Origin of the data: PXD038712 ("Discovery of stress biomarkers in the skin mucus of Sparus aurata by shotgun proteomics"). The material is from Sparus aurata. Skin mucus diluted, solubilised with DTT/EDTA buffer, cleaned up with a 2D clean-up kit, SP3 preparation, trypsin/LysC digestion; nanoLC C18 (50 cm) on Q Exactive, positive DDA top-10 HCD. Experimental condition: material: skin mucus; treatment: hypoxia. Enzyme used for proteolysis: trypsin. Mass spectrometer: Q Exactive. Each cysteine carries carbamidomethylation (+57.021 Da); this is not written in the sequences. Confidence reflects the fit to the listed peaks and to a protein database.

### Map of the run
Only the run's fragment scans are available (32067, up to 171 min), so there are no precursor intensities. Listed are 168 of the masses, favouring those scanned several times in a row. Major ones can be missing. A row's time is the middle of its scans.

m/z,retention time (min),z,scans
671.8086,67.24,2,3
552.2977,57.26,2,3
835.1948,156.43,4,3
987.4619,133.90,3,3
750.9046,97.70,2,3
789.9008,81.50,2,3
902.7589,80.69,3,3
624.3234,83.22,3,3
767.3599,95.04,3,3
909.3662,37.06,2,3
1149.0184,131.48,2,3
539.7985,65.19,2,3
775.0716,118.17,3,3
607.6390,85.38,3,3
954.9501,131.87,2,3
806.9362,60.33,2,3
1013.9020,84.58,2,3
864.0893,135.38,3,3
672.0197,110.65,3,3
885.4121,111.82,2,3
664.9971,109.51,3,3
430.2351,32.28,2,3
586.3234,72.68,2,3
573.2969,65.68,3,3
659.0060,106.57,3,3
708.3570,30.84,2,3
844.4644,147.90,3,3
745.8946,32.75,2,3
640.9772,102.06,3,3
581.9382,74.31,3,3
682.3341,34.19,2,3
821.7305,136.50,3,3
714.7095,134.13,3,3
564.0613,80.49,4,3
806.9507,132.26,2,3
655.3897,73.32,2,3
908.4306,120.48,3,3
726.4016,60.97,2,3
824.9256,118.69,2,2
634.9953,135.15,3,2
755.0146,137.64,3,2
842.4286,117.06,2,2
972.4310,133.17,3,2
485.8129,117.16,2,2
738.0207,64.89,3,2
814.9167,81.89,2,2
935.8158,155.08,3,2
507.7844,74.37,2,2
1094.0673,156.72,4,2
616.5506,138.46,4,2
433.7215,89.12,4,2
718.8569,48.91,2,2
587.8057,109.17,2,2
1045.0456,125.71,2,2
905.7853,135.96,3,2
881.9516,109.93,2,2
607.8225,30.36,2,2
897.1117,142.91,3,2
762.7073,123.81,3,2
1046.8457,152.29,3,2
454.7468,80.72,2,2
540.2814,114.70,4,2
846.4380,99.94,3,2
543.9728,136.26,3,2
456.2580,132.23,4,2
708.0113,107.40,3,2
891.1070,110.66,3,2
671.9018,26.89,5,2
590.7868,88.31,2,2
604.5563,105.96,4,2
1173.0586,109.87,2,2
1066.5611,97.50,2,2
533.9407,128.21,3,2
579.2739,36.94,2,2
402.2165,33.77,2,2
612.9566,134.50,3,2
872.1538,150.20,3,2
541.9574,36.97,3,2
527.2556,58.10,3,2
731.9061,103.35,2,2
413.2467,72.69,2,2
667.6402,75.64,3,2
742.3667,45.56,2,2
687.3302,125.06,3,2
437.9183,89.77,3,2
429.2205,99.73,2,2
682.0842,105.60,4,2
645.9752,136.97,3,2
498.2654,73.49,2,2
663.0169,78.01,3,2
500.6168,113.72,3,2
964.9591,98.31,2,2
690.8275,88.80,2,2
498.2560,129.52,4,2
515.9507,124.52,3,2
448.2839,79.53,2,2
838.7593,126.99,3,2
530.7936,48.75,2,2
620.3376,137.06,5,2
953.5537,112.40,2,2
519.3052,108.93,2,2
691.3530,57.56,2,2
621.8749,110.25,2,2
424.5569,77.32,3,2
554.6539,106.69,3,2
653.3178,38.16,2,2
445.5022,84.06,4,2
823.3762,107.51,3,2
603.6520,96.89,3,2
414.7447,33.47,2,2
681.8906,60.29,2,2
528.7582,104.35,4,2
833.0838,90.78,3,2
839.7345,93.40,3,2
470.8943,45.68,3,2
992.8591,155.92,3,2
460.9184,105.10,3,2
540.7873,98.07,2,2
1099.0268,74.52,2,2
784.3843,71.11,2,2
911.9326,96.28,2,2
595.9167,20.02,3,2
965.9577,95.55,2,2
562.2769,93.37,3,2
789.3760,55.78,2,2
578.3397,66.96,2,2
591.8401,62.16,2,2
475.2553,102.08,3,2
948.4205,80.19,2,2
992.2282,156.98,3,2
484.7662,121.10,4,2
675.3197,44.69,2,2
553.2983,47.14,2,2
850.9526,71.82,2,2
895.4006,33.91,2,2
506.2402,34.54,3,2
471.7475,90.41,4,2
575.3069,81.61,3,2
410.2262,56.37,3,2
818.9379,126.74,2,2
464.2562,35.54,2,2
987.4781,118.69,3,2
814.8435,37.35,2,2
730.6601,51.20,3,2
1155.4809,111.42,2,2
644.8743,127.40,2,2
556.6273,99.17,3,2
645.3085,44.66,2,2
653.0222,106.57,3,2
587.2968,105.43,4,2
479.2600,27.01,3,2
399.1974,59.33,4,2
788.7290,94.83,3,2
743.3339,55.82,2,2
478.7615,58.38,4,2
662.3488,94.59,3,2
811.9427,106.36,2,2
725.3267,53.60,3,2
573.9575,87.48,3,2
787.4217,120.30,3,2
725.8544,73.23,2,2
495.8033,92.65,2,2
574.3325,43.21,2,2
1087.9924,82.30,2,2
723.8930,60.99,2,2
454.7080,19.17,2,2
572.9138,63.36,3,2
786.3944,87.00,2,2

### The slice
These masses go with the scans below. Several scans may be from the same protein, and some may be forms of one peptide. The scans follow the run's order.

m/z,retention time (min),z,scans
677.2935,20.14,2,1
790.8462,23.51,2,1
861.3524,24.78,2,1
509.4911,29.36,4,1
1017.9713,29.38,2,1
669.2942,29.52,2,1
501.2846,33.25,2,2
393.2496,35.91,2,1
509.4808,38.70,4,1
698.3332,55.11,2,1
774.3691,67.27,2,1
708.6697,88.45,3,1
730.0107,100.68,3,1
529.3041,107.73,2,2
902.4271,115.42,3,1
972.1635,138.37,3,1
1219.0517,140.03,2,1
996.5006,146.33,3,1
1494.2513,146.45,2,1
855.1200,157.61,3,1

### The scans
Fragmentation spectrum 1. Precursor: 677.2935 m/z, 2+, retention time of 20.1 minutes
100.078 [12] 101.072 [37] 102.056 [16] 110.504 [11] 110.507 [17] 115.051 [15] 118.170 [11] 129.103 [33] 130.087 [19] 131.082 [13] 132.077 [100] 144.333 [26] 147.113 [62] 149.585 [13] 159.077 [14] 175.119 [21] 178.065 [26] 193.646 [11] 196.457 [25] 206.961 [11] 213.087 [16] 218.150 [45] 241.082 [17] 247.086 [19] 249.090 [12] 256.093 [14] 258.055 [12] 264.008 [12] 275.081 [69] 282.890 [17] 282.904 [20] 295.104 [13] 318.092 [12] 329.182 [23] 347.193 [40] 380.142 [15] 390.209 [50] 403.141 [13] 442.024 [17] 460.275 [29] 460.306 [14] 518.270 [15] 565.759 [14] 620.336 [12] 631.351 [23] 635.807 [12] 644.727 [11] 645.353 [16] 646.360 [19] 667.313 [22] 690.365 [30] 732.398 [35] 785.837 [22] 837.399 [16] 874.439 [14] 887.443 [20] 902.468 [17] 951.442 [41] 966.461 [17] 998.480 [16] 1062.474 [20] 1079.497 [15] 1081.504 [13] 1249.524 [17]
Proposed peptide: NCQNM[+15.9949]TEIEAK (0.99)
Peaks accounted for:
101.072: Q immonium
102.056: E immonium
129.103: y(1)-18
130.087: y(1)-17
147.113: y(1)
218.150: y(2)
247.086: a(2)
258.055: b(2)-17
275.081: b(2)
329.182: y(3)-18
347.193: y(3)
403.141: b(3)
460.275: y(4)
690.365: y(6)
837.399: y(7)
887.443: y(8)-64
951.442: y(8)
1062.474: y(9)-17
1079.497: y(9)

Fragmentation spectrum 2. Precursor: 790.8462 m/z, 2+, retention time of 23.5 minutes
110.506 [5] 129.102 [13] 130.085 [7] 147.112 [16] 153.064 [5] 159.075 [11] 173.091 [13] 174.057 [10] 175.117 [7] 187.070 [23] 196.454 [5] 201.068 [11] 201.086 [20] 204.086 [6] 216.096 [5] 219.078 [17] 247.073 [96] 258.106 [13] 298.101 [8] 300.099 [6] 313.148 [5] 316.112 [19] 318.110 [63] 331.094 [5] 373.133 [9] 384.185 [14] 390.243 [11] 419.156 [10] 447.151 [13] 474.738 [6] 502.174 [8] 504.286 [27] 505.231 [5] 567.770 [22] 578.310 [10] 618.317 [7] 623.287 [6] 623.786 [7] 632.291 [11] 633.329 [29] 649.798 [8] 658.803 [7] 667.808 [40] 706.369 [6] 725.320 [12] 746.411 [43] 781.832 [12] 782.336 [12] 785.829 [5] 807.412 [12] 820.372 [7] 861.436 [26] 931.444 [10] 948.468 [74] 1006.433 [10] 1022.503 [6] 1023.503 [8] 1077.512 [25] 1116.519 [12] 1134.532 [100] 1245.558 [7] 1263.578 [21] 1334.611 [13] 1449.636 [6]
Proposed peptide: MDAEGESDLENSRK (0.99)
Peaks accounted for:
129.102: y(1)-18
130.085: y(1)-17
147.112: y(1)
159.075: int. DA-28
173.091: int. AE-28
187.070: int. DA
201.086: int. AE
219.078: a(2)
247.073: b(2)
258.106: int. AEG
298.101: int. DAE-18
300.099: b(3)-18
316.112: int. DAE
318.110: b(3)
373.133: int. DAEG
390.243: y(3)
419.156: a(4)
447.151: b(4)
474.738: y(8)(2+)
504.286: y(4)
567.770: y(10)(2+)
623.287: y(11)-18(2+)
623.786: y(11)-18(2+) M+1
632.291: y(11)(2+)
633.329: y(5)
658.803: y(12)-18(2+)
667.808: y(12)(2+)
725.320: y(13)(2+)
746.411: y(6)
781.832: precursor-18(2+)
782.336: precursor-17(2+)
861.436: y(7)
931.444: y(8)-17
948.468: y(8)
1077.512: y(9)
1116.519: y(10)-18
1134.532: y(10)
1245.558: y(11)-18
1263.578: y(11)
1334.611: y(12)
1449.636: y(13)

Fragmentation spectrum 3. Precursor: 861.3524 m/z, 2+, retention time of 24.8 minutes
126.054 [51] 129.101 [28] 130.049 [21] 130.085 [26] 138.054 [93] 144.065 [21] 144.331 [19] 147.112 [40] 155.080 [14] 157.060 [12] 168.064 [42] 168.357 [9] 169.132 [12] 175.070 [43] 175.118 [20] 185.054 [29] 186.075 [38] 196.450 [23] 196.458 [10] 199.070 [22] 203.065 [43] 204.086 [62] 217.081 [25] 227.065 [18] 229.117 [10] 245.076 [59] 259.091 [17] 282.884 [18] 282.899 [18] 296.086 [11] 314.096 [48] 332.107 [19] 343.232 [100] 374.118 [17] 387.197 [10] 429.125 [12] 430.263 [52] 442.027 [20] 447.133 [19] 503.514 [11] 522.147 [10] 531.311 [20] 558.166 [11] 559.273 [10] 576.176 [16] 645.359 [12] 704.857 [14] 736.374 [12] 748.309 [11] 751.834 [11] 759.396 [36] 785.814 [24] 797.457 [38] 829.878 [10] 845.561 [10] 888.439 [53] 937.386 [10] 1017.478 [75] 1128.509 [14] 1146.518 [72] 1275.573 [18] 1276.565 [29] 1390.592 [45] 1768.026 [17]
Proposed peptide: DSEDEEEENNTSPVK (0.99)
Peaks accounted for:
129.101: y(1)-18
130.085: y(1)-17
147.112: y(1)
175.070: a(2)
185.054: b(2)-18
199.070: int. SE-18
203.065: b(2)
217.081: int. SE
227.065: int. ED-18
245.076: int. ED
259.091: int. EE
314.096: b(3)-18
332.107: b(3)
343.232: y(3)
374.118: int. EDE
429.125: b(4)-18
430.263: y(4)
447.133: b(4)
531.311: y(5)
558.166: b(5)-18
576.176: b(5)
645.359: y(6)
759.396: y(7)
888.439: y(8)
1017.478: y(9)
1128.509: y(10)-18
1146.518: y(10)
1275.573: y(11)
1390.592: y(12)

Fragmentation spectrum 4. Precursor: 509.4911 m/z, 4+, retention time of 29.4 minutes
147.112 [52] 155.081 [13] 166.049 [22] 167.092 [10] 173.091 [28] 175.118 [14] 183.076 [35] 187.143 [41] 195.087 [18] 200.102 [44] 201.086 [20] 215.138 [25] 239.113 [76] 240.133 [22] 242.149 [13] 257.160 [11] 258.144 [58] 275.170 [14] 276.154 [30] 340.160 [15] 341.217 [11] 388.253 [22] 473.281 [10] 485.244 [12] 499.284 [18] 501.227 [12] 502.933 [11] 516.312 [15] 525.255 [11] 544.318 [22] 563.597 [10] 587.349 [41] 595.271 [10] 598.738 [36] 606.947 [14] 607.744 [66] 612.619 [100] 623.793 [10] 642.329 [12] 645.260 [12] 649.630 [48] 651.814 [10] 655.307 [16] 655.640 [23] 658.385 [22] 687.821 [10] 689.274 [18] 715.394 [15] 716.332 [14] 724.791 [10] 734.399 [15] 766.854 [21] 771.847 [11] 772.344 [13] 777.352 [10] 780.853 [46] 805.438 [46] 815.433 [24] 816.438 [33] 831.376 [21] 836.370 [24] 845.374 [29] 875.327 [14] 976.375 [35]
Proposed peptide: THTAEECRNDYAAQLQK (0.90)
Peaks accounted for:
147.112: y(1)
239.113: b(2)
257.160: y(2)-18
258.144: y(2)-17
275.170: y(2)
340.160: b(3)
388.253: y(3)
499.284: y(4)-17
516.312: y(4)
587.349: y(5)
598.738: b(10)-18(2+)
607.744: b(10)(2+)
658.385: y(6)
689.274: b(11)(2+)
724.791: b(12)(2+)

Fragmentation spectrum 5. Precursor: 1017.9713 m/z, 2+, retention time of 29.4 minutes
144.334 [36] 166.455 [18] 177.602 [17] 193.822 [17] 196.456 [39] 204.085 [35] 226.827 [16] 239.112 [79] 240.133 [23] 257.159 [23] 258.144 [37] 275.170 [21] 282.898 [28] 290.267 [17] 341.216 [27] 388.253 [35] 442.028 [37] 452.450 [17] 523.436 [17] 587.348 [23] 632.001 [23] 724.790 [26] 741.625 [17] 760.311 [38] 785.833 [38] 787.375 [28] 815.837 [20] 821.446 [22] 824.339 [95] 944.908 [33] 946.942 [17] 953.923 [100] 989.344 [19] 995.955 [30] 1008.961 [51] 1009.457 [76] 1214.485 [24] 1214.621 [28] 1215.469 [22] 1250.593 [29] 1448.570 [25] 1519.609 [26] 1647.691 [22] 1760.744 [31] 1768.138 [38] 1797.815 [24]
The same neutral mass as scan 4, at another charge and at about the same time. The peaks in common include scan 4's b(2), b(12)(2+), y(2), y(3) and y(5).
Proposed peptide: THTAEECRNDYAAQLQK (0.90)
Peaks accounted for:
239.112: b(2)
257.159: y(2)-18
258.144: y(2)-17
275.170: y(2)
388.253: y(3)
587.348: y(5)
724.790: b(12)(2+)
760.311: b(13)(2+)
815.837: b(14)-17(2+)
821.446: y(7)
824.339: b(14)(2+)
944.908: b(16)(2+)
1008.961: precursor-18(2+)
1009.457: precursor-17(2+)
1214.485: b(10)
1448.570: b(12)
1519.609: b(13)
1647.691: b(14)
1760.744: b(15)

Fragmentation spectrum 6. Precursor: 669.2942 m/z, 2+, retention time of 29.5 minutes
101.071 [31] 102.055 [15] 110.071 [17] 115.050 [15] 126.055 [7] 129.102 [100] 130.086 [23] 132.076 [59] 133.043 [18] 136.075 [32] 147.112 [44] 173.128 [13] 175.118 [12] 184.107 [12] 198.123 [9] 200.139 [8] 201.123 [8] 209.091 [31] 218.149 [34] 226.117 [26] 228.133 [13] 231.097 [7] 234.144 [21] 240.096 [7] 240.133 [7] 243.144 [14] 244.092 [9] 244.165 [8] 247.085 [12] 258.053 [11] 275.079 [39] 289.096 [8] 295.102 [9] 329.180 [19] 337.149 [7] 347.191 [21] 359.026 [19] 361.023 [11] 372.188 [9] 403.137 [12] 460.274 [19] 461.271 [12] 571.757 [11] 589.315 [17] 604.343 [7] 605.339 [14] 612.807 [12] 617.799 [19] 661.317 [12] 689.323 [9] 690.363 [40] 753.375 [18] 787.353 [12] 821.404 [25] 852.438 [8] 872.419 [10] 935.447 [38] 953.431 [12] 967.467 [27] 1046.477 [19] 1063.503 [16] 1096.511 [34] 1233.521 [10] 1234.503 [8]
Relative to scan 1, this peptide measures about 16.00 Da lighter. Shared peaks include that scan's b(2), b(3), y(1), y(2), y(3), y(4) and y(6). Moved by the same mass: scan 1's y(7) to 821.404, y(8) to 935.447, y(9) to 1063.503.
Proposed peptide: NCQNMTEIEAK (0.99)
Peaks accounted for:
101.071: Q immonium
102.055: E immonium
129.102: y(1)-18
130.086: y(1)-17
133.043: C(cam) immonium
147.112: y(1)
200.139: y(2)-18
201.123: y(2)-17
218.149: y(2)
247.085: a(2)
258.053: b(2)-17
275.079: b(2)
329.180: y(3)-18
347.191: y(3)
403.137: b(3)
460.274: y(4)
589.315: y(5)
690.363: y(6)
821.404: y(7)
935.447: y(8)
1046.477: y(9)-17
1063.503: y(9)

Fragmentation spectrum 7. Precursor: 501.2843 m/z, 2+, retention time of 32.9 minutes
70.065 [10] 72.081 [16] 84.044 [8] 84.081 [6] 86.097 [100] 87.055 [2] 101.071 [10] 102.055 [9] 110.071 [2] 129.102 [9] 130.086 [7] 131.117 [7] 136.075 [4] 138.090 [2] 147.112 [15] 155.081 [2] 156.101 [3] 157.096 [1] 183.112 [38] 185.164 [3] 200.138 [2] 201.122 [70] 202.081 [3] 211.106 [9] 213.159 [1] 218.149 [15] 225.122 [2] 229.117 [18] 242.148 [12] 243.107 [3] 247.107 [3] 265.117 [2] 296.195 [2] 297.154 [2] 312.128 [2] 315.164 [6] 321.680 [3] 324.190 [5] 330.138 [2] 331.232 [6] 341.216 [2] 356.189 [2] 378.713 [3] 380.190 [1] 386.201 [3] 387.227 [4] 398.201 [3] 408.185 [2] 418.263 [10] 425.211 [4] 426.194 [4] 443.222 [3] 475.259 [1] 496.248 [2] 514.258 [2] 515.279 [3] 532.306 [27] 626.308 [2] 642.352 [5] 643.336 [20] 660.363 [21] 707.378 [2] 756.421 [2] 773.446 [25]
Proposed peptide: EVLQNSLAK (0.99)
Peaks accounted for:
72.081: V immonium
84.044: E-18 immonium
84.081: K-17 immonium
86.097: L/I immonium
87.055: N immonium
101.071: Q immonium
102.055: a(1)
129.102: y(1)-18
130.086: y(1)-17
147.112: y(1)
185.164: int. VL-28
200.138: y(2)-18
201.122: a(2)
202.081: int. NS
211.106: b(2)-18
213.159: int. VL
218.149: y(2)
229.117: b(2)
242.148: int. LQ
243.107: int. QN
297.154: int. NSL-18
312.128: int. QNS-18
315.164: int. NSL
321.680: y(6)-18(2+)
324.190: b(3)-18
330.138: int. QNS
331.232: y(3)
341.216: int. VLQ
356.189: int. LQN
378.713: y(7)-17(2+)
386.201: int. NSLA
387.227: y(7)(2+)
418.263: y(4)
443.222: int. LQNS
515.279: y(5)-17
532.306: y(5)
642.352: y(6)-18
643.336: y(6)-17
660.363: y(6)
756.421: y(7)-17
773.446: y(7)

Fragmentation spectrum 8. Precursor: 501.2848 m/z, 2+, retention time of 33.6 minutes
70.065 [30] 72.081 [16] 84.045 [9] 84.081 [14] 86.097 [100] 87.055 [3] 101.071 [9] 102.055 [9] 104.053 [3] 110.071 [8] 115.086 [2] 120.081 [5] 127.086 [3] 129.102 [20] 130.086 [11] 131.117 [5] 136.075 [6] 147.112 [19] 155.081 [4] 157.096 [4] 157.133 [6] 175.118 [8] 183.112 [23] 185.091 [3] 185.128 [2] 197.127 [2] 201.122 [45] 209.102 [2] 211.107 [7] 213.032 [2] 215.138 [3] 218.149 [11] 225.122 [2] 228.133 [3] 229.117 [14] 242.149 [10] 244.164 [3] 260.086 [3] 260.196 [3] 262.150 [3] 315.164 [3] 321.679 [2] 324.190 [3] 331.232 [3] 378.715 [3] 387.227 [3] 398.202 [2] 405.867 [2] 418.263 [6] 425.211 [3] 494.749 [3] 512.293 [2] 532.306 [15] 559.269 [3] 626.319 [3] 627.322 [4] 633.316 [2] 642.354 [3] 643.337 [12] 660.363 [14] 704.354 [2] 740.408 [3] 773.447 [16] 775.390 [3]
Same precursor as scan 7. Shared peaks include that scan's y(1), y(2), y(3), y(4), y(5), y(6), y(7) and y(7)(2+).
Proposed peptide: EVLQNSLAK (0.99)
Peaks accounted for:
72.081: V immonium
84.045: E-18 immonium
84.081: K-17 immonium
86.097: L/I immonium
87.055: N immonium
101.071: Q immonium
102.055: a(1)
129.102: y(1)-18
130.086: y(1)-17
147.112: y(1)
157.133: int. LA-28
185.128: int. LA
201.122: a(2)
211.107: b(2)-18
218.149: y(2)
229.117: b(2)
242.149: int. LQ
315.164: int. NSL
321.679: y(6)-18(2+)
324.190: b(3)-18
331.232: y(3)
378.715: y(7)-17(2+)
387.227: y(7)(2+)
418.263: y(4)
532.306: y(5)
642.354: y(6)-18
643.337: y(6)-17
660.363: y(6)
773.447: y(7)

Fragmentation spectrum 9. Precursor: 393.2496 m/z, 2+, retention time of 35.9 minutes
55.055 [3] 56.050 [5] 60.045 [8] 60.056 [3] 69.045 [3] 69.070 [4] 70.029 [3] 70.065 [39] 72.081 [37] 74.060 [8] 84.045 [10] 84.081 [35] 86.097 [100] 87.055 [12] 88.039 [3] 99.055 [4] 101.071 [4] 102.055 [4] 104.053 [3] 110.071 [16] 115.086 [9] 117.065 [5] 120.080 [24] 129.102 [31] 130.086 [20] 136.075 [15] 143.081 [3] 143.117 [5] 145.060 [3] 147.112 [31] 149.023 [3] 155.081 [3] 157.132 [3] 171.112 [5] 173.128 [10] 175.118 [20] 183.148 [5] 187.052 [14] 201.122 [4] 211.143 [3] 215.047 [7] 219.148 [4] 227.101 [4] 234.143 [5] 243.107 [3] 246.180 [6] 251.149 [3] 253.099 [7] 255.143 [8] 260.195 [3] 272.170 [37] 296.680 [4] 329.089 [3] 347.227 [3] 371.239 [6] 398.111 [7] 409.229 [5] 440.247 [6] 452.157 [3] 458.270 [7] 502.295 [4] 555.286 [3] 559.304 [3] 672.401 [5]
Proposed peptide: IGVGNVVK (0.45)
Peaks accounted for:
72.081: V immonium
84.081: K-17 immonium
86.097: L/I immonium
87.055: N immonium
129.102: y(1)-18
130.086: y(1)-17
143.117: a(2)
147.112: y(1)
171.112: b(2)
246.180: y(2)
672.401: y(7)

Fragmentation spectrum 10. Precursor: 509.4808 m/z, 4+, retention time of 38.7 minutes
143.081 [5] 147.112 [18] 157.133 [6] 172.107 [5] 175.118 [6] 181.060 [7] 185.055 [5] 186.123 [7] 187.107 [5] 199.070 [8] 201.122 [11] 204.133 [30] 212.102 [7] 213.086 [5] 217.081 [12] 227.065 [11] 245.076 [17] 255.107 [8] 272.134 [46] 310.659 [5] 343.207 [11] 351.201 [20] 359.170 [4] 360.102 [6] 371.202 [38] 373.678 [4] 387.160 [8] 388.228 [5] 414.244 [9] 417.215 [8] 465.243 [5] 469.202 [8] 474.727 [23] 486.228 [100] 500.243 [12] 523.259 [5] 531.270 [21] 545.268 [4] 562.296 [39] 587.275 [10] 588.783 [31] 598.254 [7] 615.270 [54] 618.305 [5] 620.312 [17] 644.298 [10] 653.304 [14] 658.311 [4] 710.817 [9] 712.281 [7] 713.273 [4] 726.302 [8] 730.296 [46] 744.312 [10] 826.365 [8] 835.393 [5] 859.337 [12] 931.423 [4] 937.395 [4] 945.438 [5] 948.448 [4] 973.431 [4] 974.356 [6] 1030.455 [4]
Proposed peptide: no confident match

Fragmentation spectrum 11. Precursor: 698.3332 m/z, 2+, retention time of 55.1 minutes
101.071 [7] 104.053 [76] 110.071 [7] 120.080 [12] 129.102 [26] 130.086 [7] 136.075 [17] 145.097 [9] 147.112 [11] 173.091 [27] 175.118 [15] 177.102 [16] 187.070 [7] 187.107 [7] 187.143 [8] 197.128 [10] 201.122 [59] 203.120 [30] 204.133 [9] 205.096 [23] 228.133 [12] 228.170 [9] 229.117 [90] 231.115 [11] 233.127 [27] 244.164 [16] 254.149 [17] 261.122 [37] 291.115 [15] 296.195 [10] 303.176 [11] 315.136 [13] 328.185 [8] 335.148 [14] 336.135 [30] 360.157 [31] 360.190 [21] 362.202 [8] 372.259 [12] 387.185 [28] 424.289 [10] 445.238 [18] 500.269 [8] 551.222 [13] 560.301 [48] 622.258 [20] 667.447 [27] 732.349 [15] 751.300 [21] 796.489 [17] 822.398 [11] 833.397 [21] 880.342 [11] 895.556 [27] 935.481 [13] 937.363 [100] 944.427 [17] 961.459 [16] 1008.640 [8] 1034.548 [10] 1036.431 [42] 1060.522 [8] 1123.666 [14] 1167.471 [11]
Proposed peptide: GFMVQTGDPTGTGK (0.99)
Peaks accounted for:
101.071: Q immonium
104.053: M immonium
120.080: F immonium
129.102: y(1)-18
130.086: y(1)-17
147.112: y(1)
177.102: a(2)
187.107: y(2)-17
204.133: y(2)
205.096: b(2)
336.135: b(3)
362.202: y(4)
445.238: y(5)-18
560.301: y(6)
732.349: y(8)
833.397: y(9)
944.427: y(10)-17
961.459: y(10)
1060.522: y(11)
Probably mixed in: DLMVGEEASECR/2 at m/z 698.30, with y(1) 175.118, b(2) 229.117, y(2) 335.148, b(3) 360.157, y(4) 551.222, y(5) 622.258, y(6) 751.300, y(7) 880.342, y(8) 937.363, y(9) 1036.431, y(10) 1167.471

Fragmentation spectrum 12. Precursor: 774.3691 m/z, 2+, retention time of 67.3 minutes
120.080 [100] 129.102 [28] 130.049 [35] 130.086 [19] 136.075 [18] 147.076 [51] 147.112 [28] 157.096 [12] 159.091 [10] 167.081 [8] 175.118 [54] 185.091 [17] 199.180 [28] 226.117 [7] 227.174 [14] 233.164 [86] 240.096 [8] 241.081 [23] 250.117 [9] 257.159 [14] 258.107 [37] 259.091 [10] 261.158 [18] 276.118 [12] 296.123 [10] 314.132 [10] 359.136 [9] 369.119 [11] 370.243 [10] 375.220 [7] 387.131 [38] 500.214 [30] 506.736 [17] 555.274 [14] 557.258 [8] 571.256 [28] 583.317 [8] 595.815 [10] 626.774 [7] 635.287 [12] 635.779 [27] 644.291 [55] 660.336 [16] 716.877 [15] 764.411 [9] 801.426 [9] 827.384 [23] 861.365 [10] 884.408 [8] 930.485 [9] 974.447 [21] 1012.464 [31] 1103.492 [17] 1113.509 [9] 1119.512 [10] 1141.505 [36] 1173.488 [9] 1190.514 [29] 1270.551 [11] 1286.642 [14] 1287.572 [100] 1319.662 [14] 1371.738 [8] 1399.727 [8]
Proposed peptide: FLPSELREDGQEQ (0.99)
Peaks accounted for:
120.080: F immonium
130.049: y(1)-17
147.076: y(1)
157.096: int. PS-28
167.081: int. PS-18
185.091: int. PS
233.164: a(2)
258.107: y(2)-18
259.091: y(2)-17
261.158: b(2)
276.118: y(2)
296.123: int. PSE-18
314.132: int. PSE
583.317: int. PSELR
635.287: y(11)-18(2+)
635.779: y(11)-17(2+)
644.291: y(11)(2+)
861.365: y(7)
974.447: y(8)
1103.492: y(9)
1173.488: y(10)-17
1190.514: y(10)
1270.551: y(11)-17
1287.572: y(11)

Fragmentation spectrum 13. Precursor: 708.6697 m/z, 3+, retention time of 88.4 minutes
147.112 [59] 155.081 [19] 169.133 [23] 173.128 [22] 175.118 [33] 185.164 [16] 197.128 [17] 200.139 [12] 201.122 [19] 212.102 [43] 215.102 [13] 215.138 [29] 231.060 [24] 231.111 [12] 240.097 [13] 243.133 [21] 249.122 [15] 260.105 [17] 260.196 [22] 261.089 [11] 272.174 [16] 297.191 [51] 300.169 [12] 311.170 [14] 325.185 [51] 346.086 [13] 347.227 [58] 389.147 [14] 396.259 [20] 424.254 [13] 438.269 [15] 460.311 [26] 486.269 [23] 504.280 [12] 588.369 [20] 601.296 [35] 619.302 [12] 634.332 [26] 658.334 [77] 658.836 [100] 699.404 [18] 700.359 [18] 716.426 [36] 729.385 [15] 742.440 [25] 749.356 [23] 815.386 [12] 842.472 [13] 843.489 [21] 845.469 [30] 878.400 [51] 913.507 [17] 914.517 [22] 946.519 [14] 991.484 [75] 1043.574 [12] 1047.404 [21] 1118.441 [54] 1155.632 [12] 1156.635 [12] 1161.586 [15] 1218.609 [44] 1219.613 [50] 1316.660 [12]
Proposed peptide: EFKVDVDDDDTEQQLSLK (0.99)
Peaks accounted for:
147.112: y(1)
249.122: a(2)
260.196: y(2)
346.086: int. DDD
347.227: y(3)
460.311: y(4)
486.269: b(4)-18
504.280: b(4)
588.369: y(5)
601.296: b(5)-18
619.302: b(5)
699.404: y(6)-17
700.359: b(6)-18
716.426: y(6)
815.386: b(7)-18
845.469: y(7)
946.519: y(8)

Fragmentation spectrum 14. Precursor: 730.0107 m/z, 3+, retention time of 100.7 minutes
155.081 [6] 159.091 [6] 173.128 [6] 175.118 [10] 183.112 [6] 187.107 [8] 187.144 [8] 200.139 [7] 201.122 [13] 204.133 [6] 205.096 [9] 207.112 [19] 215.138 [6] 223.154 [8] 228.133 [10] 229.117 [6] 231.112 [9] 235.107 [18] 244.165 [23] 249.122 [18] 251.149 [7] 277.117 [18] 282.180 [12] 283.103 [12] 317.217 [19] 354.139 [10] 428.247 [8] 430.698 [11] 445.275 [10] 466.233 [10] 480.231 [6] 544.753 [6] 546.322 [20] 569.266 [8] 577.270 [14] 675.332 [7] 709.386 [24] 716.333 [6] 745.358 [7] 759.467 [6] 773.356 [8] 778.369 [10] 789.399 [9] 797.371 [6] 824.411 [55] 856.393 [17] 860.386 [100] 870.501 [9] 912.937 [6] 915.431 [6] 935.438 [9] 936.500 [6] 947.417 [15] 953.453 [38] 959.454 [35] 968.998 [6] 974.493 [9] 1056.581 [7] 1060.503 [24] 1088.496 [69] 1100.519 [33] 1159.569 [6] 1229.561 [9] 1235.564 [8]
Proposed peptide: SGFERPADVEFEDYTQGIK (0.98)
Peaks accounted for:
201.122: int. VE-28
205.096: int. GF
229.117: int. VE
249.122: int. FE-28
277.117: int. FE
317.217: y(3)
428.247: y(4)-17
430.698: b(8)(2+)
445.275: y(4)
480.231: b(9)(2+)
544.753: b(10)(2+)
546.322: y(5)
577.270: b(5)
709.386: y(6)
745.358: b(7)
797.371: y(14)-18(2+)
824.411: y(7)
860.386: b(8)
935.438: y(8)-18
953.453: y(8)
959.454: b(9)
1060.503: a(10)
1088.496: b(10)
1100.519: y(9)
1229.561: y(10)
1235.564: b(11)

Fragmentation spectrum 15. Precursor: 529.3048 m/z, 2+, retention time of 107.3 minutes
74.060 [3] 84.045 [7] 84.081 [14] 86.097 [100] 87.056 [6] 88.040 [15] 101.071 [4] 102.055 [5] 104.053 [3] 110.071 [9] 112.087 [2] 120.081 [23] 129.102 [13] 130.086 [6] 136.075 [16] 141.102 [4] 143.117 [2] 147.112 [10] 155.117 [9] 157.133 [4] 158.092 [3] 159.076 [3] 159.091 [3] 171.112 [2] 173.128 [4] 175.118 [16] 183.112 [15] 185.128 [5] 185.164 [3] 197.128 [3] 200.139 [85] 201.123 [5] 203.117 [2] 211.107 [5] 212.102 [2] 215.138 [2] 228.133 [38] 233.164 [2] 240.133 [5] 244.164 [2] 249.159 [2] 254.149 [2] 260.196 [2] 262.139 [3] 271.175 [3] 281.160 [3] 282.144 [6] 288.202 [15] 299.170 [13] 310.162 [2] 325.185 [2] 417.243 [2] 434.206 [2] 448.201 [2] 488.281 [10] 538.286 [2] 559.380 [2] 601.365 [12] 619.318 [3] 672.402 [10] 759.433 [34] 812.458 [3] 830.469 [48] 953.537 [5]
Proposed peptide: NLASALAELR (0.99)
Peaks accounted for:
84.045: E-18 immonium
86.097: L/I immonium
87.056: a(1)
102.055: E immonium
112.087: R-17 immonium
157.133: int. LA-28
158.092: y(1)-17
159.076: int. AS
175.118: y(1)
185.128: int. LA
200.139: a(2)
211.107: b(2)-17
228.133: b(2)
271.175: a(3)
281.160: b(3)-18
282.144: b(3)-17
288.202: y(2)
299.170: b(3)
417.243: y(3)
488.281: y(4)
601.365: y(5)
672.402: y(6)
759.433: y(7)
812.458: y(8)-18
830.469: y(8)

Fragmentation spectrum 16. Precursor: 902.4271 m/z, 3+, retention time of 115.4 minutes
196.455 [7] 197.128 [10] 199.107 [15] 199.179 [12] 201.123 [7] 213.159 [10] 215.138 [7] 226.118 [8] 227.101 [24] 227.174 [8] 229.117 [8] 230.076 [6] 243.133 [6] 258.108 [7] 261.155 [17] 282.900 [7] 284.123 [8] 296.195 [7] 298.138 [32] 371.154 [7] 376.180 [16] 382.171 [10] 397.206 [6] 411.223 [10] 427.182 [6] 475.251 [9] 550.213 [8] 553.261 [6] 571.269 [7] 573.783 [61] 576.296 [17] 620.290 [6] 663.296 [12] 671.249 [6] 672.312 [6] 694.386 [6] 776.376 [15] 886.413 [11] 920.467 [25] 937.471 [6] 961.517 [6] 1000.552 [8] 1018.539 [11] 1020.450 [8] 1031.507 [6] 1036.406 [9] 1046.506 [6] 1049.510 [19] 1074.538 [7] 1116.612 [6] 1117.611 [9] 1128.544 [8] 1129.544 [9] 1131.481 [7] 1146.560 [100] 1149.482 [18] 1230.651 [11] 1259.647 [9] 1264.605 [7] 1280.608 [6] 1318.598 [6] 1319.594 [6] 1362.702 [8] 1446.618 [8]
Proposed peptide: LIDDYGVEDEPAELPEGSSLTVDNK (0.99)
Peaks accounted for:
197.128: int. LT-18
199.107: int. EP-28
199.179: a(2)
201.123: int. SL
215.138: int. LT
227.101: int. EP
227.174: b(2)
229.117: int. ID
230.076: int. DN
243.133: int. EL
261.155: y(2)
284.123: int. PEG
298.138: int. EPA
371.154: int. PEGS
376.180: y(3)
397.206: int. LPEG
411.223: int. PAEL
427.182: int. EPAE
475.251: y(4)
571.269: int. PEGSSL
573.783: y(11)(2+)
576.296: y(5)
620.290: b(5)
776.376: b(7)
920.467: y(9)
1020.450: b(9)
1031.507: y(10)-18
1049.510: y(10)
1128.544: y(11)-18
1129.544: y(11)-17
1131.481: b(10)-18
1146.560: y(11)
1149.482: b(10)
1259.647: y(12)
1446.618: b(13)

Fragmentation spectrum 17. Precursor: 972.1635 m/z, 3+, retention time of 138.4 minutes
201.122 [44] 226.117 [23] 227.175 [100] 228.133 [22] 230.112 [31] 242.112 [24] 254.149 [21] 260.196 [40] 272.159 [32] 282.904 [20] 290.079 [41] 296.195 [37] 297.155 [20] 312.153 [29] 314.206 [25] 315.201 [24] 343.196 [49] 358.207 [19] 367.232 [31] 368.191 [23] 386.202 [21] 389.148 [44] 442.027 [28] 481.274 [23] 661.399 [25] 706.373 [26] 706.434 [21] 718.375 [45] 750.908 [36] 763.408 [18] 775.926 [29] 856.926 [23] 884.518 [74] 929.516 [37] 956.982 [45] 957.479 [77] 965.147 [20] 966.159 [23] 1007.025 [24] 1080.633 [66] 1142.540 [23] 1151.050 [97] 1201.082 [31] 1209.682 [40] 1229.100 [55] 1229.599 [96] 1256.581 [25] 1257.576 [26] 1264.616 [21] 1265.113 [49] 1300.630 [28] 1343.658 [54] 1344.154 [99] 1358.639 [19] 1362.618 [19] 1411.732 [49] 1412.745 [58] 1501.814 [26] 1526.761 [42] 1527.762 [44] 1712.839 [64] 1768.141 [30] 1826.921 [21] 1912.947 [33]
Proposed peptide: none found

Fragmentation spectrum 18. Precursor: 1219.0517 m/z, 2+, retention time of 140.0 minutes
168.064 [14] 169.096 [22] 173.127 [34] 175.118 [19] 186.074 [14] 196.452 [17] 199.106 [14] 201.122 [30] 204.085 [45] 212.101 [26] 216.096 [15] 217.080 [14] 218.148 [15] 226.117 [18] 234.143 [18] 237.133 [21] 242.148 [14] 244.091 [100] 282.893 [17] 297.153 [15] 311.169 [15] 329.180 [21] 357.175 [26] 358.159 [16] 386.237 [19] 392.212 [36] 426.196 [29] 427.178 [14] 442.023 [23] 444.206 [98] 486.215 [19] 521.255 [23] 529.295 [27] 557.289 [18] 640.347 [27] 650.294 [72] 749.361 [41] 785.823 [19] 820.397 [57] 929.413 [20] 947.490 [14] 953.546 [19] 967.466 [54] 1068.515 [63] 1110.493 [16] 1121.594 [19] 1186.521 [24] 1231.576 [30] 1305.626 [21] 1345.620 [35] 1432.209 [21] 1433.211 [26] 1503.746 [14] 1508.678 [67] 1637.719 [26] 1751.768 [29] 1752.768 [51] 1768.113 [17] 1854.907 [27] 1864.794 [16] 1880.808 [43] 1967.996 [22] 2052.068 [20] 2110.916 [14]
Proposed peptide: SLQDIENEYNYTFAVEESASK (0.99)
Peaks accounted for:
173.127: a(2)
201.122: b(2)
216.096: int. QD-28
217.080: int. ES
234.143: y(2)
242.148: int. LQ
244.091: int. QD
311.169: b(3)-18
329.180: b(3)
357.175: int. LQD
358.159: int. DIE
392.212: y(4)
426.196: b(4)-18
427.178: b(4)-17
444.206: b(4)
486.215: int. QDIE
521.255: y(5)
529.295: a(5)
557.289: b(5)
650.294: y(6)
749.361: y(7)
820.397: y(8)
929.413: b(8)
967.466: y(9)
1068.515: y(10)
1231.576: y(11)
1345.620: y(12)
1508.678: y(13)
1637.719: y(14)
1751.768: y(15)
1752.768: y(15) M+1
1880.808: y(16)

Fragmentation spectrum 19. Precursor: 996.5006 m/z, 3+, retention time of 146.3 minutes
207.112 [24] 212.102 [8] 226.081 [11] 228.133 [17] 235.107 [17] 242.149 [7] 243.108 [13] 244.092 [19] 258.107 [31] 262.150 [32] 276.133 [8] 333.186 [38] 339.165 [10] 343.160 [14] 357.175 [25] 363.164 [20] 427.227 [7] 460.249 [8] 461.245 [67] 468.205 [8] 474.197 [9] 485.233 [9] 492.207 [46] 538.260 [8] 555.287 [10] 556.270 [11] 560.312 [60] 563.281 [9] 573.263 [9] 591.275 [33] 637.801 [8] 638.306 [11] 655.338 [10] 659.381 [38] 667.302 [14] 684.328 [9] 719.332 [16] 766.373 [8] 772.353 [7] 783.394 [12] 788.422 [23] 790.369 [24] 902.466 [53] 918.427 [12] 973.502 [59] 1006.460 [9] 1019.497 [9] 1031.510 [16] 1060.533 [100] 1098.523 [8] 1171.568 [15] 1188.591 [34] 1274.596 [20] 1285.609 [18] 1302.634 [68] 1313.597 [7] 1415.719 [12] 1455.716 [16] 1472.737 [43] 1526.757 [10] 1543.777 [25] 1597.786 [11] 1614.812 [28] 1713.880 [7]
Proposed peptide: SFQEVQAQLNEVAAGLNQSANEVVQASR (0.99)
Peaks accounted for:
207.112: a(2)
226.081: int. NE-18
228.133: int. VQ
235.107: b(2)
242.149: int. QL
243.108: int. NQ
244.092: int. NE
258.107: int. QE
262.150: y(2)
276.133: int. FQ
333.186: y(3)
339.165: int. QEV-18
343.160: int. NEV
357.175: int. QEV
363.164: b(3)
427.227: int. VQAQ
461.245: y(4)
474.197: b(4)-18
485.233: int. QEVQ
492.207: b(4)
560.312: y(5)
563.281: a(5)
573.263: b(5)-18
591.275: b(5)
659.381: y(6)
719.332: b(6)
772.353: b(7)-18
788.422: y(7)
790.369: b(7)
902.466: y(8)
918.427: b(8)
973.502: y(9)
1031.510: b(9)
1060.533: y(10)
1171.568: y(11)-17
1188.591: y(11)
1274.596: b(11)
1285.609: y(12)-17
1302.634: y(12)
1415.719: y(13)
1455.716: y(14)-17
1472.737: y(14)
1526.757: y(15)-17
1543.777: y(15)
1597.786: y(16)-17
1614.812: y(16)
1713.880: y(17)

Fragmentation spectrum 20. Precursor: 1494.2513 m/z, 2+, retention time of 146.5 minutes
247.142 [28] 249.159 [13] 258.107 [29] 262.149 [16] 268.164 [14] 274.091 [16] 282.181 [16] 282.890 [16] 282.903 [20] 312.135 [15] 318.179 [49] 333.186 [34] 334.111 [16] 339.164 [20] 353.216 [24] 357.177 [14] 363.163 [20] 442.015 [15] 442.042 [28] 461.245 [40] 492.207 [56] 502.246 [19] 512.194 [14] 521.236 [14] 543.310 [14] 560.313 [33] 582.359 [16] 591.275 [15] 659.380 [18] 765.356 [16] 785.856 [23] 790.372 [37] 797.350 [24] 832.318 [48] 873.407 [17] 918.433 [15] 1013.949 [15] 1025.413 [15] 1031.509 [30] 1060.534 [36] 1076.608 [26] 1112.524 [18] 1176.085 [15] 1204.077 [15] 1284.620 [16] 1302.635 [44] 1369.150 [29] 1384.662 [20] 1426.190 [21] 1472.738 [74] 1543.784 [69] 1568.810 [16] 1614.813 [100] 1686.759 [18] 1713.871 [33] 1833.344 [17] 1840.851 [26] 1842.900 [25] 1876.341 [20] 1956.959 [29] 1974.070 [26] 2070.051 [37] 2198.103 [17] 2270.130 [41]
Same neutral mass as scan 19, at another charge and at about the same time. Recurring here: scan 19's y(5), y(6), y(10), y(12), y(14), y(15), y(16) and y(17).
Proposed peptide: SFQEVQAQLNEVAAGLNQSANEVVQASR (0.99)
Peaks accounted for:
258.107: int. QE
262.149: y(2)
333.186: y(3)
339.164: int. QEV-18
357.177: int. QEV
363.163: b(3)
461.245: y(4)
492.207: b(4)
560.313: y(5)
591.275: b(5)
659.380: y(6)
790.372: b(7)
918.433: b(8)
1031.509: b(9)
1060.534: y(10)
1284.620: y(12)-18
1302.635: y(12)
1472.738: y(14)
1543.784: y(15)
1614.813: y(16)
1713.871: y(17)
1956.959: y(19)
2070.051: y(20)
2198.103: y(21)

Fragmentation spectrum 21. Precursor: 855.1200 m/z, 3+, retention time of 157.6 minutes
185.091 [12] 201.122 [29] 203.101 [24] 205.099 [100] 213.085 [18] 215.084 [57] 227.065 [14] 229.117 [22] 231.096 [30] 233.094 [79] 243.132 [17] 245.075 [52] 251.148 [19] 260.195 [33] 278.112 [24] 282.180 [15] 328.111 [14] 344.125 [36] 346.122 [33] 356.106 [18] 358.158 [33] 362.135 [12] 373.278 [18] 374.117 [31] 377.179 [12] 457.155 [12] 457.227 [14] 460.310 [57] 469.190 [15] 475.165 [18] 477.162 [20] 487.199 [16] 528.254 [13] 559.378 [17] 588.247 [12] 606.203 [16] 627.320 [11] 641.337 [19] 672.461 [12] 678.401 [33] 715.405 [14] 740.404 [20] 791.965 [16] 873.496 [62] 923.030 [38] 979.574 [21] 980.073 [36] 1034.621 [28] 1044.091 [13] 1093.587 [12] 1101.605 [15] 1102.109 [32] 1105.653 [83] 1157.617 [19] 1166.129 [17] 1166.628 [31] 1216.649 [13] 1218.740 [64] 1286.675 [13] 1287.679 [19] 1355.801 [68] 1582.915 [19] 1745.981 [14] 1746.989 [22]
Proposed peptide: MTEDELVYNIHLATNFLVSLLK (0.99)
Peaks accounted for:
201.122: int. SL
203.101: int. TE-28
205.099: a(2)
213.085: int. TE-18
215.084: b(2)-18
227.065: int. ED-18
231.096: int. TE
233.094: b(2)
243.132: int. EL
245.075: int. ED
251.148: int. IH
260.195: y(2)
278.112: int. YN
328.111: int. TED-18
344.125: b(3)-18
346.122: int. TED
356.106: int. EDE-18
358.158: int. DEL
362.135: b(3)
373.278: y(3)
374.117: int. EDE
377.179: int. VYN
457.227: int. DELV
460.310: y(4)
475.165: int. TEDE
477.162: b(4)
487.199: int. EDEL
528.254: int. YNIH
559.378: y(5)
606.203: b(5)
672.461: y(6)
678.401: y(12)(2+)
791.965: y(14)(2+)
873.496: y(15)(2+)
923.030: y(16)(2+)
979.574: y(17)(2+)
980.073: y(17)(2+) M+1
1034.621: y(9)
1044.091: y(18)(2+)
1101.605: y(19)(2+)
1102.109: y(19)(2+) M+1
1105.653: y(10)
1157.617: y(20)-17(2+)
1166.129: y(20)(2+)
1166.628: y(20)(2+) M+1
1216.649: y(21)(2+)
1218.740: y(11)
1355.801: y(12)
1582.915: y(14)
1745.981: y(15)
1746.989: y(15) M+1

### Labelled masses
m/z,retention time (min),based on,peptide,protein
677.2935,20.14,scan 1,NCQNM[+15.9949]TEIEAK,TLN1
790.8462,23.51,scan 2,MDAEGESDLENSRK,TLN1
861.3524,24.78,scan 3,DSEDEEEENNTSPVK,fgf24
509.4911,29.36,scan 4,THTAEECRNDYAAQLQK,TRIP10
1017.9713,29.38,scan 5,THTAEECRNDYAAQLQK,TRIP10
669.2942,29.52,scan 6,NCQNMTEIEAK,TLN1
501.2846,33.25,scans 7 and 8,EVLQNSLAK,RPL10A
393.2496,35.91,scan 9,IGVGNVVK (only a guess),"TLN1, if the peptide is right"
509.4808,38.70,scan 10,not assigned,-
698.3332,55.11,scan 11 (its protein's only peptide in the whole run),GFMVQTGDPTGTGK,PPIL3 (rests on one peptide)
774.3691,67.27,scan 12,FLPSELREDGQEQ,TLN1
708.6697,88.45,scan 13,EFKVDVDDDDTEQQLSLK,fgf24
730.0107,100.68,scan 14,SGFERPADVEFEDYTQGIK,TRIP10
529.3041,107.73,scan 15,NLASALAELR,TLN1
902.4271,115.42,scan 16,LIDDYGVEDEPAELPEGSSLTVDNK,PURA
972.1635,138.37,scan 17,not assigned,-
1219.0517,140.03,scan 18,SLQDIENEYNYTFAVEESASK,mvb12a
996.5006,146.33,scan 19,SFQEVQAQLNEVAAGLNQSANEVVQASR,TLN1
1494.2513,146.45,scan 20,SFQEVQAQLNEVAAGLNQSANEVVQASR,TLN1
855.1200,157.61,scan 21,MTEDELVYNIHLATNFLVSLLK,RPL10A

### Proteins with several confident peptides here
- Scans 1, 2, 6, 12, 15, 19 and 20: 5 peptides of Talin 1 (TLN1, A0A671YKN7). These scans cover residues 285-295, 842-855, 1025-1034, 1233-1260 and 2502-2514 of its 2514 residues. Scan 9 may belong here too.
- Scans 3 and 13: 2 peptides of Nucleophosmin (fgf24, A0A671W7A3). These scans cover residues 26-43 and 119-133 of its 408 residues.
- Scans 4, 5 and 14: 2 peptides of Thyroid hormone receptor interactor 10 (TRIP10, A0A671U1C6). These scans cover residues 212-228 and 306-324 of its 533 residues.
- Scans 7, 8 and 21: 2 peptides of Ribosomal protein (RPL10A, A0A671YH18). These scans cover residues 15-23 and 173-194 of its 216 residues.